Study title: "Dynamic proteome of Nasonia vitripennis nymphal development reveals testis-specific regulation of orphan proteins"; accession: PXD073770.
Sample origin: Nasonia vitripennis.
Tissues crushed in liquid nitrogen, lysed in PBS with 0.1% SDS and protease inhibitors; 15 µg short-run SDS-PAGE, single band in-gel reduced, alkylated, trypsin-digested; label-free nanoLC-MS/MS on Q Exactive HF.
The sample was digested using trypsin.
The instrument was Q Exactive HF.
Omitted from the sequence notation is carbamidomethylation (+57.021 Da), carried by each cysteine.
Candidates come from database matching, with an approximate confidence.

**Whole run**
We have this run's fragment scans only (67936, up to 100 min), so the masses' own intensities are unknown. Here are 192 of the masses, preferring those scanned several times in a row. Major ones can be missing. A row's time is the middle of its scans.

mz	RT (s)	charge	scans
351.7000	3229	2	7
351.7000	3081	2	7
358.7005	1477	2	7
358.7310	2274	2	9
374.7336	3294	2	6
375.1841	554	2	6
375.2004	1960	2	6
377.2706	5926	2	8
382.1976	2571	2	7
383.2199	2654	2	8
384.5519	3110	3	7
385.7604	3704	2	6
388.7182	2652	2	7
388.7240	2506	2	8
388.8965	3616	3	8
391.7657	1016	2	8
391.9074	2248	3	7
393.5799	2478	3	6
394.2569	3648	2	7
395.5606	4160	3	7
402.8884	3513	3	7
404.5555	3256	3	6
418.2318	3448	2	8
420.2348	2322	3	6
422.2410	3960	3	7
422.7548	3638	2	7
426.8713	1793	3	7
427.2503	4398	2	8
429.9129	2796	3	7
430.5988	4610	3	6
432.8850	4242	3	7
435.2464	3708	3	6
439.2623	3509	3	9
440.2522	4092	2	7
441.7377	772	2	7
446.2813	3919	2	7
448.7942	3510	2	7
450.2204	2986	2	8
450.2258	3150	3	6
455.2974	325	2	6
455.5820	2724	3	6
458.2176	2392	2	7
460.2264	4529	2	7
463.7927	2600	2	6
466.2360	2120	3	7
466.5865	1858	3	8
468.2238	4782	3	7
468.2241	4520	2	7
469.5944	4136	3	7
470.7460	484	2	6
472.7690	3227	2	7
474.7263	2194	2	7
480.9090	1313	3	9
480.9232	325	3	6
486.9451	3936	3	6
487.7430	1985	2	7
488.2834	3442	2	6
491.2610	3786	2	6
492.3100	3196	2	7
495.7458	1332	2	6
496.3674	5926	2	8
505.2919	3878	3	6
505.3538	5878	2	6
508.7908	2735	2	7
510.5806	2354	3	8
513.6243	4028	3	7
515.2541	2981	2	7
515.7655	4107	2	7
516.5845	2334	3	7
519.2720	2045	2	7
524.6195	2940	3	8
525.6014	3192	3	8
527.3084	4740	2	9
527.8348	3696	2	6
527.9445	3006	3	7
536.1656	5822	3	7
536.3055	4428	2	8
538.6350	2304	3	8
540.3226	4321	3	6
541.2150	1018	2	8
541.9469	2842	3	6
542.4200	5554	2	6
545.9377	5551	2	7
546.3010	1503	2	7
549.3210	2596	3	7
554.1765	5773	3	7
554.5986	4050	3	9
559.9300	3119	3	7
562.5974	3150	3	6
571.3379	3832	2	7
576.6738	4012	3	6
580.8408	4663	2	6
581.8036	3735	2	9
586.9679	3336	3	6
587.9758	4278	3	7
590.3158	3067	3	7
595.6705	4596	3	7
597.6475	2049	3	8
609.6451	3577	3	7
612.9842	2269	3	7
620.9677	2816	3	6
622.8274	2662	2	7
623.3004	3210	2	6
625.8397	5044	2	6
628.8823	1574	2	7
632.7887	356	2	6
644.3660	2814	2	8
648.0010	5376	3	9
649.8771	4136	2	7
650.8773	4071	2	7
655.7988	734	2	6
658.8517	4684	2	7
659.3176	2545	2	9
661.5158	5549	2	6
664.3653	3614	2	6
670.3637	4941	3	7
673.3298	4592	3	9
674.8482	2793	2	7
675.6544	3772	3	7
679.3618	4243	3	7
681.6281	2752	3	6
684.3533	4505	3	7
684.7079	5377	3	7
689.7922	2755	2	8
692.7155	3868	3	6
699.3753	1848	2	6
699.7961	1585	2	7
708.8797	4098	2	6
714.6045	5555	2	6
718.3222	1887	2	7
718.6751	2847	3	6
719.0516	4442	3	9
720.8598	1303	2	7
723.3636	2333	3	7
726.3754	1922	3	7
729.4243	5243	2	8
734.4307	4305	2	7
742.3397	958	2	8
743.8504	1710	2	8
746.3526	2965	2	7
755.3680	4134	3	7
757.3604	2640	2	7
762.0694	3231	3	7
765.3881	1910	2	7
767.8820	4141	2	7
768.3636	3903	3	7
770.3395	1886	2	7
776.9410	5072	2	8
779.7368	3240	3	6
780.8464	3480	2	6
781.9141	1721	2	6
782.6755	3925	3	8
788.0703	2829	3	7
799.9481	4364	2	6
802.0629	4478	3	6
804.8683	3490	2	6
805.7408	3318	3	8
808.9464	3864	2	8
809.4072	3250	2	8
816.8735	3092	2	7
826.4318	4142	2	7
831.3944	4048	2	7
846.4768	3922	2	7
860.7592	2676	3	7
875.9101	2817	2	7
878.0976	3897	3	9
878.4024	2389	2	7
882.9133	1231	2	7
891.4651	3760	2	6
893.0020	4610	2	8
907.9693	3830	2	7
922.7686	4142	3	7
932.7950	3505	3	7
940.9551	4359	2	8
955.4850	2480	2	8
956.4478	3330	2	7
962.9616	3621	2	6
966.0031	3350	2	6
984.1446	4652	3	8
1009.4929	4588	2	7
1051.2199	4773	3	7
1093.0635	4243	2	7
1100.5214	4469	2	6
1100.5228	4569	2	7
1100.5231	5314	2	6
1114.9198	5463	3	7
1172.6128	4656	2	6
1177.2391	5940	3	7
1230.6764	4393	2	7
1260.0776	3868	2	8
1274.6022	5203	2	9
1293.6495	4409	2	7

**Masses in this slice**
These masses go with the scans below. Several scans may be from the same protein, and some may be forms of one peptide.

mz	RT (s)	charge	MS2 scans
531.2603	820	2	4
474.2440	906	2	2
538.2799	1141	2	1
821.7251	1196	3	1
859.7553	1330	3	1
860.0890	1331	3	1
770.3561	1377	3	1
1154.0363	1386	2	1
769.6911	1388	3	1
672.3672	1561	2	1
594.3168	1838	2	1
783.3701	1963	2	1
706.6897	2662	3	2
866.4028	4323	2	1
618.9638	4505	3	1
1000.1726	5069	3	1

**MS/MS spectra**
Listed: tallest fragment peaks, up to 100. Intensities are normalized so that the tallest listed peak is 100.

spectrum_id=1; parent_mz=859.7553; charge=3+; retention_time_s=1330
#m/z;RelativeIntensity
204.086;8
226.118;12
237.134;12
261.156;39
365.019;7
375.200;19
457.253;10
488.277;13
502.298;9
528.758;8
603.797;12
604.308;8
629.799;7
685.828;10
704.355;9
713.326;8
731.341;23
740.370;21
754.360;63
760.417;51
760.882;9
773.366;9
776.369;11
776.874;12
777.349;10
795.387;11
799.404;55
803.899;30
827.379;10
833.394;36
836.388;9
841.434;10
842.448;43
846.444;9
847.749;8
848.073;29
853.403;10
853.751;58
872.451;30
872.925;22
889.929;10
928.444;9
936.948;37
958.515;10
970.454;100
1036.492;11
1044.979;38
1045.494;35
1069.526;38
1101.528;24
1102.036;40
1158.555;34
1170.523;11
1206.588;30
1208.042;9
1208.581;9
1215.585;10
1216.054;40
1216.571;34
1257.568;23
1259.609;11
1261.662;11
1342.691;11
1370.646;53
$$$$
Shortlist:
* LRQQASDQESNLHVHESELNNK at M+1 | firm
Explained peaks: internal HV (237.134), y2 (261.156), y3 (375.200), y4 (488.277), b9^2+ (528.758), y10^2+ (603.797), b12^2+ (685.828), y6 (704.355), b13^2+ (754.360), y13^2+ (760.882), b14-NH3^2+ (795.387), b7 (799.404), b14^2+ (803.899), y7 (833.394), prec-H2O^3+ (853.403), prec-NH3^3+ (853.751), b16-NH3^2+ (928.444), b16^2+ (936.948), y8 (970.454), b18-NH3^2+ (1036.492), b18^2+ (1044.979), y9 (1069.526), b19^2+ (1101.528), b19^2+ isotope (1102.036), b20^2+ (1158.555), y10 (1206.588), b21^2+ (1215.585), b11 (1257.568), b12 (1370.646)

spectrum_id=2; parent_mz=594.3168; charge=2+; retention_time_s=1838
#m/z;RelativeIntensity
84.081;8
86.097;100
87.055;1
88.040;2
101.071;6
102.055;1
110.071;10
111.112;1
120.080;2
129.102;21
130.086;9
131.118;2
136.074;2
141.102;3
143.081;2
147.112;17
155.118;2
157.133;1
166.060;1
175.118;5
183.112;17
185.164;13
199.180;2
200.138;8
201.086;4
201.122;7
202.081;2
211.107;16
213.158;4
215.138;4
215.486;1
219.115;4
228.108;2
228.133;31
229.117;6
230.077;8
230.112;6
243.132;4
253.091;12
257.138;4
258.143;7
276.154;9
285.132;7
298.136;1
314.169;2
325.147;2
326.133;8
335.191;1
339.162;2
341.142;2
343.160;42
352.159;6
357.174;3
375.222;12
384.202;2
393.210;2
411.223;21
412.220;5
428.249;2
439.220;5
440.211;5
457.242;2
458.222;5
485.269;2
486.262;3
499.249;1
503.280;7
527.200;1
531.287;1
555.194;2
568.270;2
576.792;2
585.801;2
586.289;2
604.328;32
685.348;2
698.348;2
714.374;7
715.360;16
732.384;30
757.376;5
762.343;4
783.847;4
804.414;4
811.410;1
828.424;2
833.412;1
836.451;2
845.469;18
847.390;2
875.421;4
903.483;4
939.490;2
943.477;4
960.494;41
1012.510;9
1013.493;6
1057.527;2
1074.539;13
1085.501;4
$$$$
Shortlist:
* LNDLQTQVEK | firm
Explained peaks: Imm-K-NH3 (84.081), Imm-L/I (86.097), Imm-N (87.055), Imm-D (88.040), Imm-Q (101.071), Imm-E (102.055), y1-H2O (129.102), y1-NH3 (130.086), y1 (147.112), a2 (200.138), internal DL-CO (201.122), internal ND-CO (202.081), b2-NH3 (211.107), b2 (228.133), internal DL (229.117), internal ND (230.077), internal QT (230.112), y2-H2O (258.143), y2 (276.154), b3-H2O (325.147), b3-NH3 (326.133), b3 (343.160), internal DLQ (357.174), y3 (375.222), b4-NH3 (439.220), internal DLQT (458.222), y4-H2O (485.269), y4 (503.280), prec-NH3^2+ (585.801), y5 (604.328), b6 (685.348), y6-H2O (714.374), y6-NH3 (715.360), y6 (732.384), y7 (845.469), y8-NH3 (943.477), y8 (960.494), y9 (1074.539)

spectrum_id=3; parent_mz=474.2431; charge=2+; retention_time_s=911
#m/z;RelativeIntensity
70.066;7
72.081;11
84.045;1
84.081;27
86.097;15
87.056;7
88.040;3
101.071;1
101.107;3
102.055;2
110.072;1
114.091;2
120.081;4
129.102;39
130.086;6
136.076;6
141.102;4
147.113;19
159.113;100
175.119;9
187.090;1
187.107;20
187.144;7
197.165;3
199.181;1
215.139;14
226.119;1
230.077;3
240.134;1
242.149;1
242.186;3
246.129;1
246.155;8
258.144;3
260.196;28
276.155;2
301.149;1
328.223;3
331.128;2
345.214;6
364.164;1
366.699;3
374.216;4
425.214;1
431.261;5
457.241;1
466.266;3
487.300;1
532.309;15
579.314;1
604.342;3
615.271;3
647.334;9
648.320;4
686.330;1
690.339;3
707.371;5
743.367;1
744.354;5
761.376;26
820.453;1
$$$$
Shortlist:
* SVNDTGNLK | firm
Explained peaks: Imm-V (72.081), Imm-K-NH3 (84.081), Imm-L/I (86.097), Imm-N (87.056), Imm-D (88.040), Imm-K (101.107), y1-H2O (129.102), y1-NH3 (130.086), y1 (147.113), a2 (159.113), b2 (187.107), internal ND (230.077), y5-NH3^2+ (258.144), y2 (260.196), b3 (301.149), y4 (431.261), y5 (532.309), y6 (647.334), y7-H2O (743.367), y7-NH3 (744.354), y7 (761.376)
Probable second peptide in the scan: KIQYAPTK (2+, m/z 474.78): b2 (242.186), y3 (345.214), y5 (579.314), b5 (604.342), y6 (707.371), y7 (820.453)

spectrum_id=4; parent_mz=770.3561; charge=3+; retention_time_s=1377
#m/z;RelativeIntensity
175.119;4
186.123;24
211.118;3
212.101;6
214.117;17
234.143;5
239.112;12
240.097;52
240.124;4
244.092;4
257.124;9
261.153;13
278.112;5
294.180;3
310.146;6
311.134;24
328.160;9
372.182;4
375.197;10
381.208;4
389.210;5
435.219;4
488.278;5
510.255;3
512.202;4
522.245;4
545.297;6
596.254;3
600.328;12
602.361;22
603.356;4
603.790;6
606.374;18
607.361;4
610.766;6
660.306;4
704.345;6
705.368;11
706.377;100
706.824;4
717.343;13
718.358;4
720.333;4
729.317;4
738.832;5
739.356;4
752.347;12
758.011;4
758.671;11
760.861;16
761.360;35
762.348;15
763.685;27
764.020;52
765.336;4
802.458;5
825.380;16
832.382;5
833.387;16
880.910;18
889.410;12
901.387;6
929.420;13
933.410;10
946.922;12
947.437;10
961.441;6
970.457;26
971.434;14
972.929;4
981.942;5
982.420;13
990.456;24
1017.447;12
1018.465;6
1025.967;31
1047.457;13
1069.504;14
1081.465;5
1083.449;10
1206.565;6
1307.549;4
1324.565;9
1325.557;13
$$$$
Shortlist:
* QQASDQESNLHVHESELNNK at M+2 | firm
Explained peaks: b2-H2O (239.112), b2-NH3 (240.097), internal DQ (244.092), b2 (257.124), y2 (261.153), b3-H2O (310.146), b3-NH3 (311.134), b3 (328.160), y3 (375.197), y4 (488.278), b5-H2O (512.202), y10^2+ (603.790), b11-H2O^2+ (610.766), b12-H2O^2+ (660.306), y6 (704.345), y12^2+ (717.343), b13-NH3^2+ (729.317), y13-NH3^2+ (752.347), y13^2+ (760.861), y13^2+ isotope (761.360), prec-H2O^3+ (763.685), prec-NH3^3+ (764.020), y14^2+ (825.380), y7 (833.387), y15-NH3^2+ (880.910), y15^2+ (889.410), b16-H2O^2+ (901.387), y16^2+ (946.922), y8 (970.457), y17-NH3^2+ (981.942), y17^2+ (990.456), y18-NH3^2+ (1017.447), y18^2+ (1025.967), y9 (1069.504), y19-NH3^2+ (1081.465), b10-H2O (1083.449), y10 (1206.565)

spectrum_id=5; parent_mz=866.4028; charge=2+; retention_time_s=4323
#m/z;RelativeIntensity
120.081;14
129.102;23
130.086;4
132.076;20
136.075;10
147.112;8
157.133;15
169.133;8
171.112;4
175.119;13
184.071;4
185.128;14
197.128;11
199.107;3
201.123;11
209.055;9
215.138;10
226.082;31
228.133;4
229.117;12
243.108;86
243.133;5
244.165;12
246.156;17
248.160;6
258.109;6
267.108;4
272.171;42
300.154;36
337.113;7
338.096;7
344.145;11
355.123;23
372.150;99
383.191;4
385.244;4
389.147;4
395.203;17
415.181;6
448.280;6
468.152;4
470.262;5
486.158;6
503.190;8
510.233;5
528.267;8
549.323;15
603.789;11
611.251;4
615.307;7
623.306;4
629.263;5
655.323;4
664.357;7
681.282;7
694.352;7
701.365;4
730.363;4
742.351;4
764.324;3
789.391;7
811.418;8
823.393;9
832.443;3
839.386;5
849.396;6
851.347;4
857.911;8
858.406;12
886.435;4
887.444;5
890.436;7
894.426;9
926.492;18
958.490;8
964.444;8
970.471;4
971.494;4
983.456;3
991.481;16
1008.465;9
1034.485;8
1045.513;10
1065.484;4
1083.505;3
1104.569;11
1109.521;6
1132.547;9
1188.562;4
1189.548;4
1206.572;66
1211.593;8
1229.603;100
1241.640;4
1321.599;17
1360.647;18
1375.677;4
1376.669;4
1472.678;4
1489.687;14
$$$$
Shortlist:
* NQEMPSSFFDTSITK | firm
Explained peaks: Imm-F (120.081), y1-H2O (129.102), y1-NH3 (130.086), y1 (147.112), internal IT-H2O (197.128), internal SI (201.123), internal IT (215.138), b2-NH3 (226.082), b2 (243.108), y2 (248.160), internal QE (258.109), b3-NH3 (355.123), b3 (372.150), internal QEM (389.147), y4 (448.280), b4 (503.190), y5 (549.323), y11^2+ (615.307), y6 (664.357), internal PSSFFD (681.282), y7 (811.418), y8 (958.490), y9 (1045.513), y10 (1132.547), y11-H2O (1211.593), y11 (1229.603), y12 (1360.647), y13 (1489.687)

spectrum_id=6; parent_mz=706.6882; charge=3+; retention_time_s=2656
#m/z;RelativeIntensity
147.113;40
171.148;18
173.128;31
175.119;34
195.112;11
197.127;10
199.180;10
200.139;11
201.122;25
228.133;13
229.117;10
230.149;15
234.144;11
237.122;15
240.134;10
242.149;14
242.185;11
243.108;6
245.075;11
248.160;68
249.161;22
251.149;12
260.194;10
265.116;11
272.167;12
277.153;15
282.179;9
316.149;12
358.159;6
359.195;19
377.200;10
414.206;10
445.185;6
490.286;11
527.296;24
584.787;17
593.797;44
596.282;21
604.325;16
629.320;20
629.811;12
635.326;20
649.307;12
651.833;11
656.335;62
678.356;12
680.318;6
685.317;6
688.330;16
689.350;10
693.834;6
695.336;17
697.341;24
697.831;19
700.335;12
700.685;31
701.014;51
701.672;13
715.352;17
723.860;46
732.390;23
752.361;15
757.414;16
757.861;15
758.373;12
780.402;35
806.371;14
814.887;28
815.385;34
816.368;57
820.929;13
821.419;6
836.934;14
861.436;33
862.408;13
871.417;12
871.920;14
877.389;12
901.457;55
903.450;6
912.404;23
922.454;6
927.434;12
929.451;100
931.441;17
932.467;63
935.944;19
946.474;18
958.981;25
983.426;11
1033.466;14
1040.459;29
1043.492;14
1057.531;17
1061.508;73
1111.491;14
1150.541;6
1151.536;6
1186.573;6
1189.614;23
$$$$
Shortlist:
* RQEIECLKEAEQNLETK | firm
Explained peaks: y1 (147.113), internal NL-CO (200.139), internal NL (228.133), y2-H2O (230.149), internal LK (242.185), internal QN (243.108), y2 (248.160), y3-H2O (359.195), y3 (377.200), b3 (414.206), y4 (490.286), b4 (527.296), b9-H2O^2+ (584.787), b9^2+ (593.797), y5 (604.325), b10^2+ (629.320), b5 (656.335), b11-NH3^2+ (685.317), b11^2+ (693.834), prec-H2O^3+ (700.685), prec-NH3^3+ (701.014), y6-NH3 (715.352), y6 (732.390), b12^2+ (757.861), b13-NH3^2+ (806.371), b13^2+ (814.887), b13^2+ isotope (815.385), b6 (816.368), y7 (861.436), b14-H2O^2+ (862.408), b14^2+ (871.417), b14^2+ isotope (871.920), a7 (901.457), b15-NH3^2+ (927.434), b7 (929.451), y8 (932.467), b15^2+ (935.944), y9-H2O (1043.492), b8 (1057.531), y9 (1061.508), b9 (1186.573), y10 (1189.614)

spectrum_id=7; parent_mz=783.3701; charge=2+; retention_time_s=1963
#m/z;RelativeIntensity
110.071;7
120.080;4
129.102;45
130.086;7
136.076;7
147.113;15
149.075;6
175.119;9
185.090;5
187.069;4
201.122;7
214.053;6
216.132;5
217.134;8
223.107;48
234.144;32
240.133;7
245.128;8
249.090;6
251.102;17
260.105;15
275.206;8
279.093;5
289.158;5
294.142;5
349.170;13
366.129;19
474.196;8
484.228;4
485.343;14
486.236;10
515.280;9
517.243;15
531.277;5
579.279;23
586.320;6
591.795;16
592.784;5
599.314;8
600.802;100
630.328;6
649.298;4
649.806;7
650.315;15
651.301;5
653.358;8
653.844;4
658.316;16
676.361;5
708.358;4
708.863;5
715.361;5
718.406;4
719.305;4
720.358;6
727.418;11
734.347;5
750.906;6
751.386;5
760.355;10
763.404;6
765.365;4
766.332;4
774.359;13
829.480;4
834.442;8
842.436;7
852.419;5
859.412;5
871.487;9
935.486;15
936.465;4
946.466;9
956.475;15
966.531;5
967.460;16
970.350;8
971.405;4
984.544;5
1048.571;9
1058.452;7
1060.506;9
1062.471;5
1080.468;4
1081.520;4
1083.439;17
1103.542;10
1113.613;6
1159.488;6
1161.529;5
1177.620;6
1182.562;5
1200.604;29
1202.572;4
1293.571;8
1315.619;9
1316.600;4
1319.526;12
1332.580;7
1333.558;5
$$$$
Shortlist:
* SYDPFNDKLHDSK | good
Explained peaks: Imm-H (110.071), Imm-F (120.080), y1-H2O (129.102), y1-NH3 (130.086), Imm-Y (136.076), y1 (147.113), y2-H2O (216.132), internal PF-CO (217.134), a2 (223.107), y2 (234.144), internal PF (245.128), b2 (251.102), y3 (349.170), b3 (366.129), internal DPFN (474.196), y4 (486.236), y10-H2O^2+ (591.795), y5 (599.314), y10^2+ (600.802), y11-NH3^2+ (649.806), y11^2+ (658.316), prec-H2O^2+ (774.359), y7 (842.436), y8 (956.475), y9 (1103.542), y10 (1200.604), y11 (1315.619), b11 (1332.580)

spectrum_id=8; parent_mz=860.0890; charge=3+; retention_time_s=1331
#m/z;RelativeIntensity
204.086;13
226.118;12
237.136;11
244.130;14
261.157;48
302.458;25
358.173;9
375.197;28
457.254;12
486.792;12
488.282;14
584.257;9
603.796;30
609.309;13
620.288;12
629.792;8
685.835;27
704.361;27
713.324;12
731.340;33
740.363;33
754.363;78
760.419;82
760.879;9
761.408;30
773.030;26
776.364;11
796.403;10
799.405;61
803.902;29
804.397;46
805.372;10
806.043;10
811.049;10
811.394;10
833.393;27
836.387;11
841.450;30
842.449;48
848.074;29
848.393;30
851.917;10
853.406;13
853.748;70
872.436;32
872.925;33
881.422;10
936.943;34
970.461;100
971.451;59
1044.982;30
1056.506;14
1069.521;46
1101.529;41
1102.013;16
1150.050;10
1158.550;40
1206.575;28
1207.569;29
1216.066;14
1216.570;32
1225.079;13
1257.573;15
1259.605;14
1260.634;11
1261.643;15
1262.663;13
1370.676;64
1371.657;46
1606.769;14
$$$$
Shortlist:
* LRQQASDQESNLHVHESELNNK at M+2 | firm
Explained peaks: internal HV (237.136), y2-NH3 (244.130), y2 (261.157), y3-NH3 (358.173), y3 (375.197), y4 (488.282), y10^2+ (603.796), b11-H2O^2+ (620.288), b12^2+ (685.835), y6 (704.361), b13^2+ (754.363), y13^2+ (760.879), b7 (799.405), b14^2+ (803.902), b14^2+ isotope (804.397), y7 (833.393), prec-H2O^3+ (853.406), prec-NH3^3+ (853.748), b15^2+ (872.436), b16^2+ (936.943), y8 (970.461), b17-H2O^2+ (971.451), b18^2+ (1044.982), b9 (1056.506), y9 (1069.521), b19^2+ (1101.529), b20-NH3^2+ (1150.050), b20^2+ (1158.550), y10 (1206.575), y10 isotope (1207.569), b11 (1257.573), b12 (1370.676), b14 (1606.769)

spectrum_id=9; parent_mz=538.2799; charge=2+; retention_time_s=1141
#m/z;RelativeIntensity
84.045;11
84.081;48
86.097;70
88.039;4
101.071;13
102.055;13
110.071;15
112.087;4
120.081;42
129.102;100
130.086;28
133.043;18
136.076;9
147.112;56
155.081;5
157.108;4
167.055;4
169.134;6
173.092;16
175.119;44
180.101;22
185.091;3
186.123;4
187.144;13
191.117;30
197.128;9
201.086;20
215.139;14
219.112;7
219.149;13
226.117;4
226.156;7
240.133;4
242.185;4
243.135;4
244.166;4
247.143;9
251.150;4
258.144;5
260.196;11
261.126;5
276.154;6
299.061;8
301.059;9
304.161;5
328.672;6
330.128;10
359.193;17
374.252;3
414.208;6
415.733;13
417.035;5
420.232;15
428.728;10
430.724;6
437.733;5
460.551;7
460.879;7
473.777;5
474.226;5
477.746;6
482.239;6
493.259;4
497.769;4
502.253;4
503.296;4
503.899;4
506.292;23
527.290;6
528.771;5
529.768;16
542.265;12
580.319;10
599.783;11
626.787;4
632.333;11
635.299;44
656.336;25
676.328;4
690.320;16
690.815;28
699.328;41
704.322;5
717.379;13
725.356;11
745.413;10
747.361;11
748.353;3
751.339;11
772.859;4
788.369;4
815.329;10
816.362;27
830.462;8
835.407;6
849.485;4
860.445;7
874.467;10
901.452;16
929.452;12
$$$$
Against scan 6, the neutral mass is about 1042.50 Da lighter. Recurring here: scan 6's b3, b4, b5, b6, b7 and y1.
Shortlist:
* RQEIECLK | good
Explained peaks: Imm-E-H2O (84.045), Imm-K-NH3 (84.081), Imm-L/I (86.097), Imm-Q (101.071), Imm-E (102.055), Imm-R-NH3 (112.087), y1-H2O (129.102), y1-NH3 (130.086), Imm-C(cam) (133.043), y1 (147.112), y2-H2O (242.185), y2 (260.196), b5^2+ (328.672), b3 (414.208), y3 (420.232), b4 (527.290), prec-NH3^2+ (529.768), b5 (656.336), a6 (788.369), b6 (816.362), y7-H2O (901.452), b7 (929.452)

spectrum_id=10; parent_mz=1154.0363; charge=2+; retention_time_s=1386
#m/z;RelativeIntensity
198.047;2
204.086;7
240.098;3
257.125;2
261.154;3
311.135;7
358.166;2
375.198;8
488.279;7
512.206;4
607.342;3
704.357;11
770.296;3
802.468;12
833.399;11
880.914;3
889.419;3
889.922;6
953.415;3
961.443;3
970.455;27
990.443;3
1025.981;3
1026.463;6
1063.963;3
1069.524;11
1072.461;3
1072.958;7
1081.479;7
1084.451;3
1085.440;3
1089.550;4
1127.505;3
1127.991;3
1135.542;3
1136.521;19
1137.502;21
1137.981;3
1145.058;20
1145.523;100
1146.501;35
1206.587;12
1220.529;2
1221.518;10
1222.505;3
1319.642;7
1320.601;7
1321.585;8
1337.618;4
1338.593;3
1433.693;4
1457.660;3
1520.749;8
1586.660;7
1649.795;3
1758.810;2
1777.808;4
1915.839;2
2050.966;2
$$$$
Shortlist:
* QQASDQESNLHVHESELNNK | firm
Explained peaks: b2-NH3 (240.098), b2 (257.125), y2 (261.154), b3-NH3 (311.135), y3-NH3 (358.166), y3 (375.198), y4 (488.279), b5-H2O (512.206), y6 (704.357), b7-NH3 (770.296), y7 (833.399), y15-NH3^2+ (880.914), y15^2+ (889.419), y15^2+ isotope (889.922), y8-NH3 (953.415), y8 (970.455), y17^2+ (990.443), y18^2+ (1025.981), y9 (1069.524), b19-NH3^2+ (1072.461), y19-NH3^2+ (1081.479), b10-NH3 (1084.451), prec-NH3^2+ (1145.523), y10 (1206.587), b11-H2O (1220.529), b11-NH3 (1221.518), b12-NH3 (1320.601), b12 (1337.618), y12 (1433.693), b13-NH3 (1457.660), y13 (1520.749), b14-NH3 (1586.660), y14 (1649.795), b17-NH3 (1915.839), y18 (2050.966)

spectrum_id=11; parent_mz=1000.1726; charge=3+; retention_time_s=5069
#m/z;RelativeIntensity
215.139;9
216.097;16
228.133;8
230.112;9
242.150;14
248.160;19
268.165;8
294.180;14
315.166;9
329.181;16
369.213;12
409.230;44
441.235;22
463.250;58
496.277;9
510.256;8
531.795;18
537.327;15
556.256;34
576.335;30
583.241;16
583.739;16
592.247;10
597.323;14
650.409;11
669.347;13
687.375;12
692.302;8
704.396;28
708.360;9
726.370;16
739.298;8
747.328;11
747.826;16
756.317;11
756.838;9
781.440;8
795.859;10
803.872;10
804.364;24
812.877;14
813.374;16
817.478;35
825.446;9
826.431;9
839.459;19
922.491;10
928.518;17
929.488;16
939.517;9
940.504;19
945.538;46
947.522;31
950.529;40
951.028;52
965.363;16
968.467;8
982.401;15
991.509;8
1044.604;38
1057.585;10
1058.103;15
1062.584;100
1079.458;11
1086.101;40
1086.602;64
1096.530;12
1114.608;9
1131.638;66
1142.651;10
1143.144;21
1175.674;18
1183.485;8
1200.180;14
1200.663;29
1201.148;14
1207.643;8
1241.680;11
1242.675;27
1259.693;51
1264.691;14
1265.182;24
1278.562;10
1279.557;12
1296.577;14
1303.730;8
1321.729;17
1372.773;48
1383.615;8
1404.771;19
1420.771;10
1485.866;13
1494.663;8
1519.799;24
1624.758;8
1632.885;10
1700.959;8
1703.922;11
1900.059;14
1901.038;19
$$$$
Shortlist:
* QHSCNQNLNSLSQLLQSVQLQISQTK at M+2 | fair
* QHSCNQNLNSLSQ[+0.9840]LLQSVQLQISQTK at M+1 | speculative
Explained peaks under the best match: internal SQ (216.097), internal NL (228.133), internal QT (230.112), internal QL (242.150), y2 (248.160), internal LNS (315.166), internal LSQ (329.181), y4 (463.250), y5 (576.335), b10-H2O^2+ (583.241), b10-NH3^2+ (583.739), b10^2+ (592.247), y6-NH3 (687.375), b12^2+ (692.302), y6 (704.396), b13-H2O^2+ (747.328), b13-NH3^2+ (747.826), b14-H2O^2+ (803.872), b14-NH3^2+ (804.364), b14^2+ (812.877), b14^2+ isotope (813.374), y7 (817.478), y8-NH3 (928.518), y8 (945.538), y17^2+ (951.028), b8 (982.401), y9 (1044.604), y10-NH3 (1114.608), y10 (1131.638), b10 (1183.485), y11-H2O (1241.680), y22^2+ (1242.675), y11 (1259.693), b11-H2O (1278.562), b11-NH3 (1279.557), b11 (1296.577), y12 (1372.773), b12 (1383.615), y13 (1485.866), b14 (1624.758), y15 (1700.959)

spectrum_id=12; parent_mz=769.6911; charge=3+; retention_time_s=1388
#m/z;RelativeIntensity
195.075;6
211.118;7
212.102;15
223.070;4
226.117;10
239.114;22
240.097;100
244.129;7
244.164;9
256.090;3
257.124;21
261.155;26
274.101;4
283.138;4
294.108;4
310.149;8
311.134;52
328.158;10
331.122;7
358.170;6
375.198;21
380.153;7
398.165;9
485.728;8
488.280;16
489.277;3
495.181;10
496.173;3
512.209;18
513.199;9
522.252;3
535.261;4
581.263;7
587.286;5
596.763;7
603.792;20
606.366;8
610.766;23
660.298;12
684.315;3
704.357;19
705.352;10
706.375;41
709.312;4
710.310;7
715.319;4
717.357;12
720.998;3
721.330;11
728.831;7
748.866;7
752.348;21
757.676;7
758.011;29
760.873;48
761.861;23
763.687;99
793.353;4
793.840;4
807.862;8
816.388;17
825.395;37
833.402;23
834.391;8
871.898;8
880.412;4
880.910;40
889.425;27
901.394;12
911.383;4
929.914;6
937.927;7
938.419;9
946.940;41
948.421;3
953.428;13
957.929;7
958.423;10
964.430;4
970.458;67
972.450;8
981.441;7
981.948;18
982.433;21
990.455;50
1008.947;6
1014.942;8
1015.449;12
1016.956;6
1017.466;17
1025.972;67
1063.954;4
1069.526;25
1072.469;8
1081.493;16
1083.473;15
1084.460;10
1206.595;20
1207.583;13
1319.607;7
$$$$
Same neutral mass as scan 10, in a different charge state and at about the same time. The peaks in common include that scan's y6, y7, y8, y9, y10, y15^2+, y17^2+ and y18^2+.
Shortlist:
* QQASDQESNLHVHESELNNK | firm
Explained peaks: b2-H2O (239.114), b2-NH3 (240.097), y2-NH3 (244.129), internal ASD-H2O (256.090), b2 (257.124), y2 (261.155), internal ASD (274.101), b3-H2O (310.149), b3-NH3 (311.134), b3 (328.158), internal SDQ (331.122), y3-NH3 (358.170), y3 (375.198), b4-NH3 (398.165), y8^2+ (485.728), y4 (488.280), b5-H2O (512.209), b5-NH3 (513.199), y9^2+ (535.261), y10^2+ (603.792), b11-H2O^2+ (610.766), b12-H2O^2+ (660.298), y18^3+ (684.315), y6 (704.357), y12^2+ (717.357), b13-H2O^2+ (728.831), y13^2+ (760.873), prec-H2O^3+ (763.687), b14-H2O^2+ (793.353), b14-NH3^2+ (793.840), y14^2+ (825.395), y7 (833.402), y15-H2O^2+ (880.412), y15-NH3^2+ (880.910), y15^2+ (889.425), b16-H2O^2+ (901.394), y16-H2O^2+ (937.927), y16-NH3^2+ (938.419), y16^2+ (946.940), y8-NH3 (953.428), b17-H2O^2+ (957.929), b17-NH3^2+ (958.423), y8 (970.458), y17-H2O^2+ (981.441), y17-NH3^2+ (981.948), y17^2+ (990.455), b18-H2O^2+ (1014.942), b18-NH3^2+ (1015.449), y18-H2O^2+ (1016.956), y18-NH3^2+ (1017.466), y18^2+ (1025.972), y9 (1069.526), b19-NH3^2+ (1072.469), y19-NH3^2+ (1081.493), b10-H2O (1083.473), b10-NH3 (1084.460), y10 (1206.595), b12-H2O (1319.607)

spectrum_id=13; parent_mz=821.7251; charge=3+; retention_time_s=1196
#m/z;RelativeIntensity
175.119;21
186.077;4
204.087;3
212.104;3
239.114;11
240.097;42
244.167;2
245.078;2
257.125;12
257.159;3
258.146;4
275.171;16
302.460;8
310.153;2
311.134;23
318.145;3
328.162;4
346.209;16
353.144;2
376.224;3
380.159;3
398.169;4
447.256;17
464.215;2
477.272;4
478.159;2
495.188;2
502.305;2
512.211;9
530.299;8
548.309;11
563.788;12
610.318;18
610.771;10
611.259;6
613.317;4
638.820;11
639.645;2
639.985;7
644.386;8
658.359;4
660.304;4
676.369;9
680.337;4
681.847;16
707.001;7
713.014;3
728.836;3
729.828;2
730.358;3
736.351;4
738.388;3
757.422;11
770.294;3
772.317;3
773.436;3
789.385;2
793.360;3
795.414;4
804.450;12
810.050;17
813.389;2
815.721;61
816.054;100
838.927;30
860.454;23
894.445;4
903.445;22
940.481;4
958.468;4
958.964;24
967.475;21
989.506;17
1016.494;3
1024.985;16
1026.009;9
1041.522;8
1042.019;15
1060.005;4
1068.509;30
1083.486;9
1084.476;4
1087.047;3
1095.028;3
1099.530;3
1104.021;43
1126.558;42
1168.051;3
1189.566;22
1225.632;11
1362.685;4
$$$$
Against scan 10, the neutral mass is about 156.10 Da heavier. Recurring here: scan 10's b2. Shifted by that mass: scan 10's y4 to 644.386 (y5 here), y6 to 860.454 (y7 here), y7 to 989.506 (y8 here), y8 to 1126.558 (y9 here), y9 to 1225.632 (y10 here).
Shortlist:
* QQASDQESNLHVHESELNNKR | firm
Explained peaks: y1 (175.119), b2-H2O (239.114), b2-NH3 (240.097), b2 (257.125), b3-H2O (310.153), b3-NH3 (311.134), b3 (328.162), b4-NH3 (398.169), b5-H2O (512.211), y9^2+ (563.788), b11-H2O^2+ (610.771), b11-NH3^2+ (611.259), y10^2+ (613.317), y5 (644.386), b12-H2O^2+ (660.304), y11^2+ (681.847), b13-H2O^2+ (728.836), y19^3+ (736.351), y12^2+ (738.388), b7-NH3 (770.294), y6 (773.436), b14-H2O^2+ (793.360), y13^2+ (795.414), prec-H2O^3+ (815.721), prec-NH3^3+ (816.054), y14^2+ (838.927), y7 (860.454), y15-H2O^2+ (894.445), y15^2+ (903.445), y16-H2O^2+ (958.468), y16-NH3^2+ (958.964), y16^2+ (967.475), y8 (989.506), y17^2+ (1024.985), y18-NH3^2+ (1060.005), y18^2+ (1068.509), b10-H2O (1083.486), y19-H2O^2+ (1095.028), y19^2+ (1104.021), y9 (1126.558), y20^2+ (1168.051), y10 (1225.632), y11 (1362.685)

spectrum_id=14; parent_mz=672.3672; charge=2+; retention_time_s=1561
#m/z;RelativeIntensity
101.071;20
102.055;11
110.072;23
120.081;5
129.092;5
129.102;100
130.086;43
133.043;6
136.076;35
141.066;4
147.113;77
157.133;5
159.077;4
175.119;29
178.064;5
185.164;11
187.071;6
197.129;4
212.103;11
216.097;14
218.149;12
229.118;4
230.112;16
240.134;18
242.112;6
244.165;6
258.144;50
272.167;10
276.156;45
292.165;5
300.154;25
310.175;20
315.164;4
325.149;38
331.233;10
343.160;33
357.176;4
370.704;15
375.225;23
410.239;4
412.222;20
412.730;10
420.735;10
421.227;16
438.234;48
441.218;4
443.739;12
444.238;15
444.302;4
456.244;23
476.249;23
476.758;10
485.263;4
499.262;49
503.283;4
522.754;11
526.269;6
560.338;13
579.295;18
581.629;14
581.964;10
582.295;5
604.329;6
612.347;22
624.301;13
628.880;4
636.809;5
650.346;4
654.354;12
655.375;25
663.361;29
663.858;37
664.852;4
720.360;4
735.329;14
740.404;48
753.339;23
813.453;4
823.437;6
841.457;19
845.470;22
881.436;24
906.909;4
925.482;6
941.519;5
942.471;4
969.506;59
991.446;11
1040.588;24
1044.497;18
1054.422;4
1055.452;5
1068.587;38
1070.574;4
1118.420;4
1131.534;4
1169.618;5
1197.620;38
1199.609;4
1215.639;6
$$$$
Compared with scan 2, this peptide measures about 156.10 Da heavier. The peaks in common include scan 2's y1, y2, y3, y4, y5 and y7. Shifted by that mass: that scan's b3 to 499.262 (b4 here), b6 to 841.457 (b7 here).
Shortlist:
* RLNDLQTQVEK | firm
Explained peaks: Imm-Q (101.071), Imm-E (102.055), y1-H2O (129.102), y1-NH3 (130.086), y1 (147.113), internal QT-H2O (212.103), internal DL (229.118), internal QT (230.112), y2-H2O (258.144), y2 (276.156), internal LND (343.160), internal DLQ (357.176), b6^2+ (370.704), y3 (375.225), b7-H2O^2+ (412.222), b7^2+ (421.227), internal LNDL (456.244), b8-H2O^2+ (476.249), b8^2+ (485.263), b4 (499.262), y4 (503.283), y5 (604.329), b5 (612.347), prec-H2O^2+ (663.361), prec-NH3^2+ (663.858), b6 (740.404), a7 (813.453), b7-H2O (823.437), b7 (841.457), y7 (845.470), a8 (941.519), y8-H2O (942.471), b8 (969.506), a9 (1040.588), b9 (1068.587), y10-H2O (1169.618), b10 (1197.620)
Probable second peptide in the scan: ADLYKEGQEYK (2+, m/z 672.33): b2 (187.071), b3 (300.154), y2 (310.175), y5 (624.301), b6 (720.360), y6 (753.339), y7 (881.436), y8 (1044.497)

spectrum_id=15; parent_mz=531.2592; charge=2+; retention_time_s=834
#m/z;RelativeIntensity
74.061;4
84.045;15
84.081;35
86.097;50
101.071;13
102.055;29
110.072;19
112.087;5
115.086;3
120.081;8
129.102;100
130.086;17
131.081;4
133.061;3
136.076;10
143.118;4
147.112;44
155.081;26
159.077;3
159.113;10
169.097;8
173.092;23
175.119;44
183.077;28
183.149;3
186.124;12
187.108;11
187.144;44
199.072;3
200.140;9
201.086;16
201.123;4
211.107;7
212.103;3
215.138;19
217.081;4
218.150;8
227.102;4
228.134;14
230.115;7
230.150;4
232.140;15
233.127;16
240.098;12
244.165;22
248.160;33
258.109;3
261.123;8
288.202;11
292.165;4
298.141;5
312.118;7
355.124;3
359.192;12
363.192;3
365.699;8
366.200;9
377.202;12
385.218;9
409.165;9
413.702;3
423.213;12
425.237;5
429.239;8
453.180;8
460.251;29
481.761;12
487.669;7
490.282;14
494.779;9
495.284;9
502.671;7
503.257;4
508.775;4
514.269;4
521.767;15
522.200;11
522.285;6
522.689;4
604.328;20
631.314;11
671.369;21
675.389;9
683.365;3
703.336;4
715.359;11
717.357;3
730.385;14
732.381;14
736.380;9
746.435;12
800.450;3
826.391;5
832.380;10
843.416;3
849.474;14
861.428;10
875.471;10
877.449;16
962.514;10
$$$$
Relative to scan 6, this peptide measures about 1056.54 Da lighter. Shared peaks include that scan's y1, y2, y3, y4, y5, y6 and y7.
Shortlist:
* EAEQNLETK | firm
Explained peaks: Imm-T (74.061), Imm-E-H2O (84.045), Imm-K-NH3 (84.081), Imm-L/I (86.097), Imm-Q (101.071), a1 (102.055), y1-H2O (129.102), y1-NH3 (130.086), y1 (147.112), a2 (173.092), b2-H2O (183.077), b2 (201.086), y2-H2O (230.150), y2 (248.160), b3-H2O (312.118), y3-H2O (359.192), y3 (377.202), y4 (490.282), y5 (604.328), y6-NH3 (715.359), y6 (732.381), y7-H2O (843.416), y7 (861.428)

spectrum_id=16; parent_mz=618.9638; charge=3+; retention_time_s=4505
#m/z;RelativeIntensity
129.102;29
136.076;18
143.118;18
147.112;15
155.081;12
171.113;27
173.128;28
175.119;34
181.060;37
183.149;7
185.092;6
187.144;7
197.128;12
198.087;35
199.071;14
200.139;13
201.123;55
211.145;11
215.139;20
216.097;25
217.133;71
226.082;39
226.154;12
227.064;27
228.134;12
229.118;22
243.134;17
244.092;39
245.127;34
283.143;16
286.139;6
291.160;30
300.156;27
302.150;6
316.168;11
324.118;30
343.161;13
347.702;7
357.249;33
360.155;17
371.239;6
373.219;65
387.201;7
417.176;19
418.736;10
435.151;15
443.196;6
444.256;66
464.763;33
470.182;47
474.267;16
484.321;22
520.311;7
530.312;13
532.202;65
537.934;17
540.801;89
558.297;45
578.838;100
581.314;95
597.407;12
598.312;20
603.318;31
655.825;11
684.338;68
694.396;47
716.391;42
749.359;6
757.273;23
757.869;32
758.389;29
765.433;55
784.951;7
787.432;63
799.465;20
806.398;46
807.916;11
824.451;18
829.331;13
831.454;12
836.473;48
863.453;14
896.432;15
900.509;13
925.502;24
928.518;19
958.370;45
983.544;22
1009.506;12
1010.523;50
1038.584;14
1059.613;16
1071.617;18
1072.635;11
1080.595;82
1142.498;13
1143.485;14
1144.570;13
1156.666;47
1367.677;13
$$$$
Shortlist:
* QDPFGDDPFAALHAPTR | firm
Explained peaks: y1 (175.119), a2 (216.097), b2-H2O (226.082), b2-NH3 (227.064), b2 (244.092), y5^2+ (291.160), internal PFG (302.150), internal PFA (316.168), b3-NH3 (324.118), y6^2+ (347.702), internal DPF (360.155), y3 (373.219), internal PFAA (387.201), internal DPFG (417.176), y8^2+ (418.736), internal FGDD (435.151), y4 (444.256), internal PFGDD (532.202), y15^3+ (537.934), y10^2+ (540.801), y5 (581.314), y11^2+ (598.312), y12^2+ (655.825), y13^2+ (684.338), y6 (694.396), y14-NH3^2+ (749.359), b7-H2O (757.273), y14^2+ (757.869), y7 (765.433), y15^2+ (806.398), y8 (836.473), y9 (983.544), y10 (1080.595), b11-H2O (1143.485), y13 (1367.677)

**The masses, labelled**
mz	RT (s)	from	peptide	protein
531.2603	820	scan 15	EAEQNLETK	Epidermal growth factor receptor substrate 15-like 1 (A0A7M7Q5C0)
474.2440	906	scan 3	SVNDTGNLK	Epidermal growth factor receptor substrate 15-like 1 (A0A7M7Q5C0)
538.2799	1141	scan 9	RQEIECLK	Epidermal growth factor receptor substrate 15-like 1 (A0A7M7Q5C0)
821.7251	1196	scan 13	QQASDQESNLHVHESELNNKR	Epidermal growth factor receptor substrate 15-like 1 (A0A7M7Q5C0)
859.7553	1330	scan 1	LRQQASDQESNLHVHESELNNK at M+1	Epidermal growth factor receptor substrate 15-like 1 (A0A7M7Q5C0)
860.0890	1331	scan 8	LRQQASDQESNLHVHESELNNK at M+2	Epidermal growth factor receptor substrate 15-like 1 (A0A7M7Q5C0)
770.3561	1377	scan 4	QQASDQESNLHVHESELNNK at M+2	Epidermal growth factor receptor substrate 15-like 1 (A0A7M7Q5C0)
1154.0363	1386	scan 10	QQASDQESNLHVHESELNNK	Epidermal growth factor receptor substrate 15-like 1 (A0A7M7Q5C0)
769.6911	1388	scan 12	QQASDQESNLHVHESELNNK	Epidermal growth factor receptor substrate 15-like 1 (A0A7M7Q5C0)
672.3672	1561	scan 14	RLNDLQTQVEK	Epidermal growth factor receptor substrate 15-like 1 (A0A7M7Q5C0)
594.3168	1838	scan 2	LNDLQTQVEK	Epidermal growth factor receptor substrate 15-like 1 (A0A7M7Q5C0)
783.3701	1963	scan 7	SYDPFNDKLHDSK	Epidermal growth factor receptor substrate 15-like 1 (A0A7M7Q5C0)
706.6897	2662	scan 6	RQEIECLKEAEQNLETK	Epidermal growth factor receptor substrate 15-like 1 (A0A7M7Q5C0)
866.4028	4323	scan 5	NQEMPSSFFDTSITK	Epidermal growth factor receptor substrate 15-like 1 (A0A7M7Q5C0)
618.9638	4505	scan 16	QDPFGDDPFAALHAPTR	Epidermal growth factor receptor substrate 15-like 1 (A0A7M7Q5C0)
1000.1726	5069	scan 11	QHSCNQNLNSLSQLLQSVQLQISQTK at M+2 (uncertain)	Epidermal growth factor receptor substrate 15-like 1 (A0A7M7Q5C0)

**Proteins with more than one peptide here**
- Scans 1, 2, 3, 4, 5, 6, 7, 8, 9, 10, 11, 12, 13, 14, 15 and 16: 13 peptides of Epidermal growth factor receptor substrate 15-like 1 (A0A7M7Q5C0). These scans cover residues 362-437, 489-497, 543-570 and 576-592 of its 687 residues.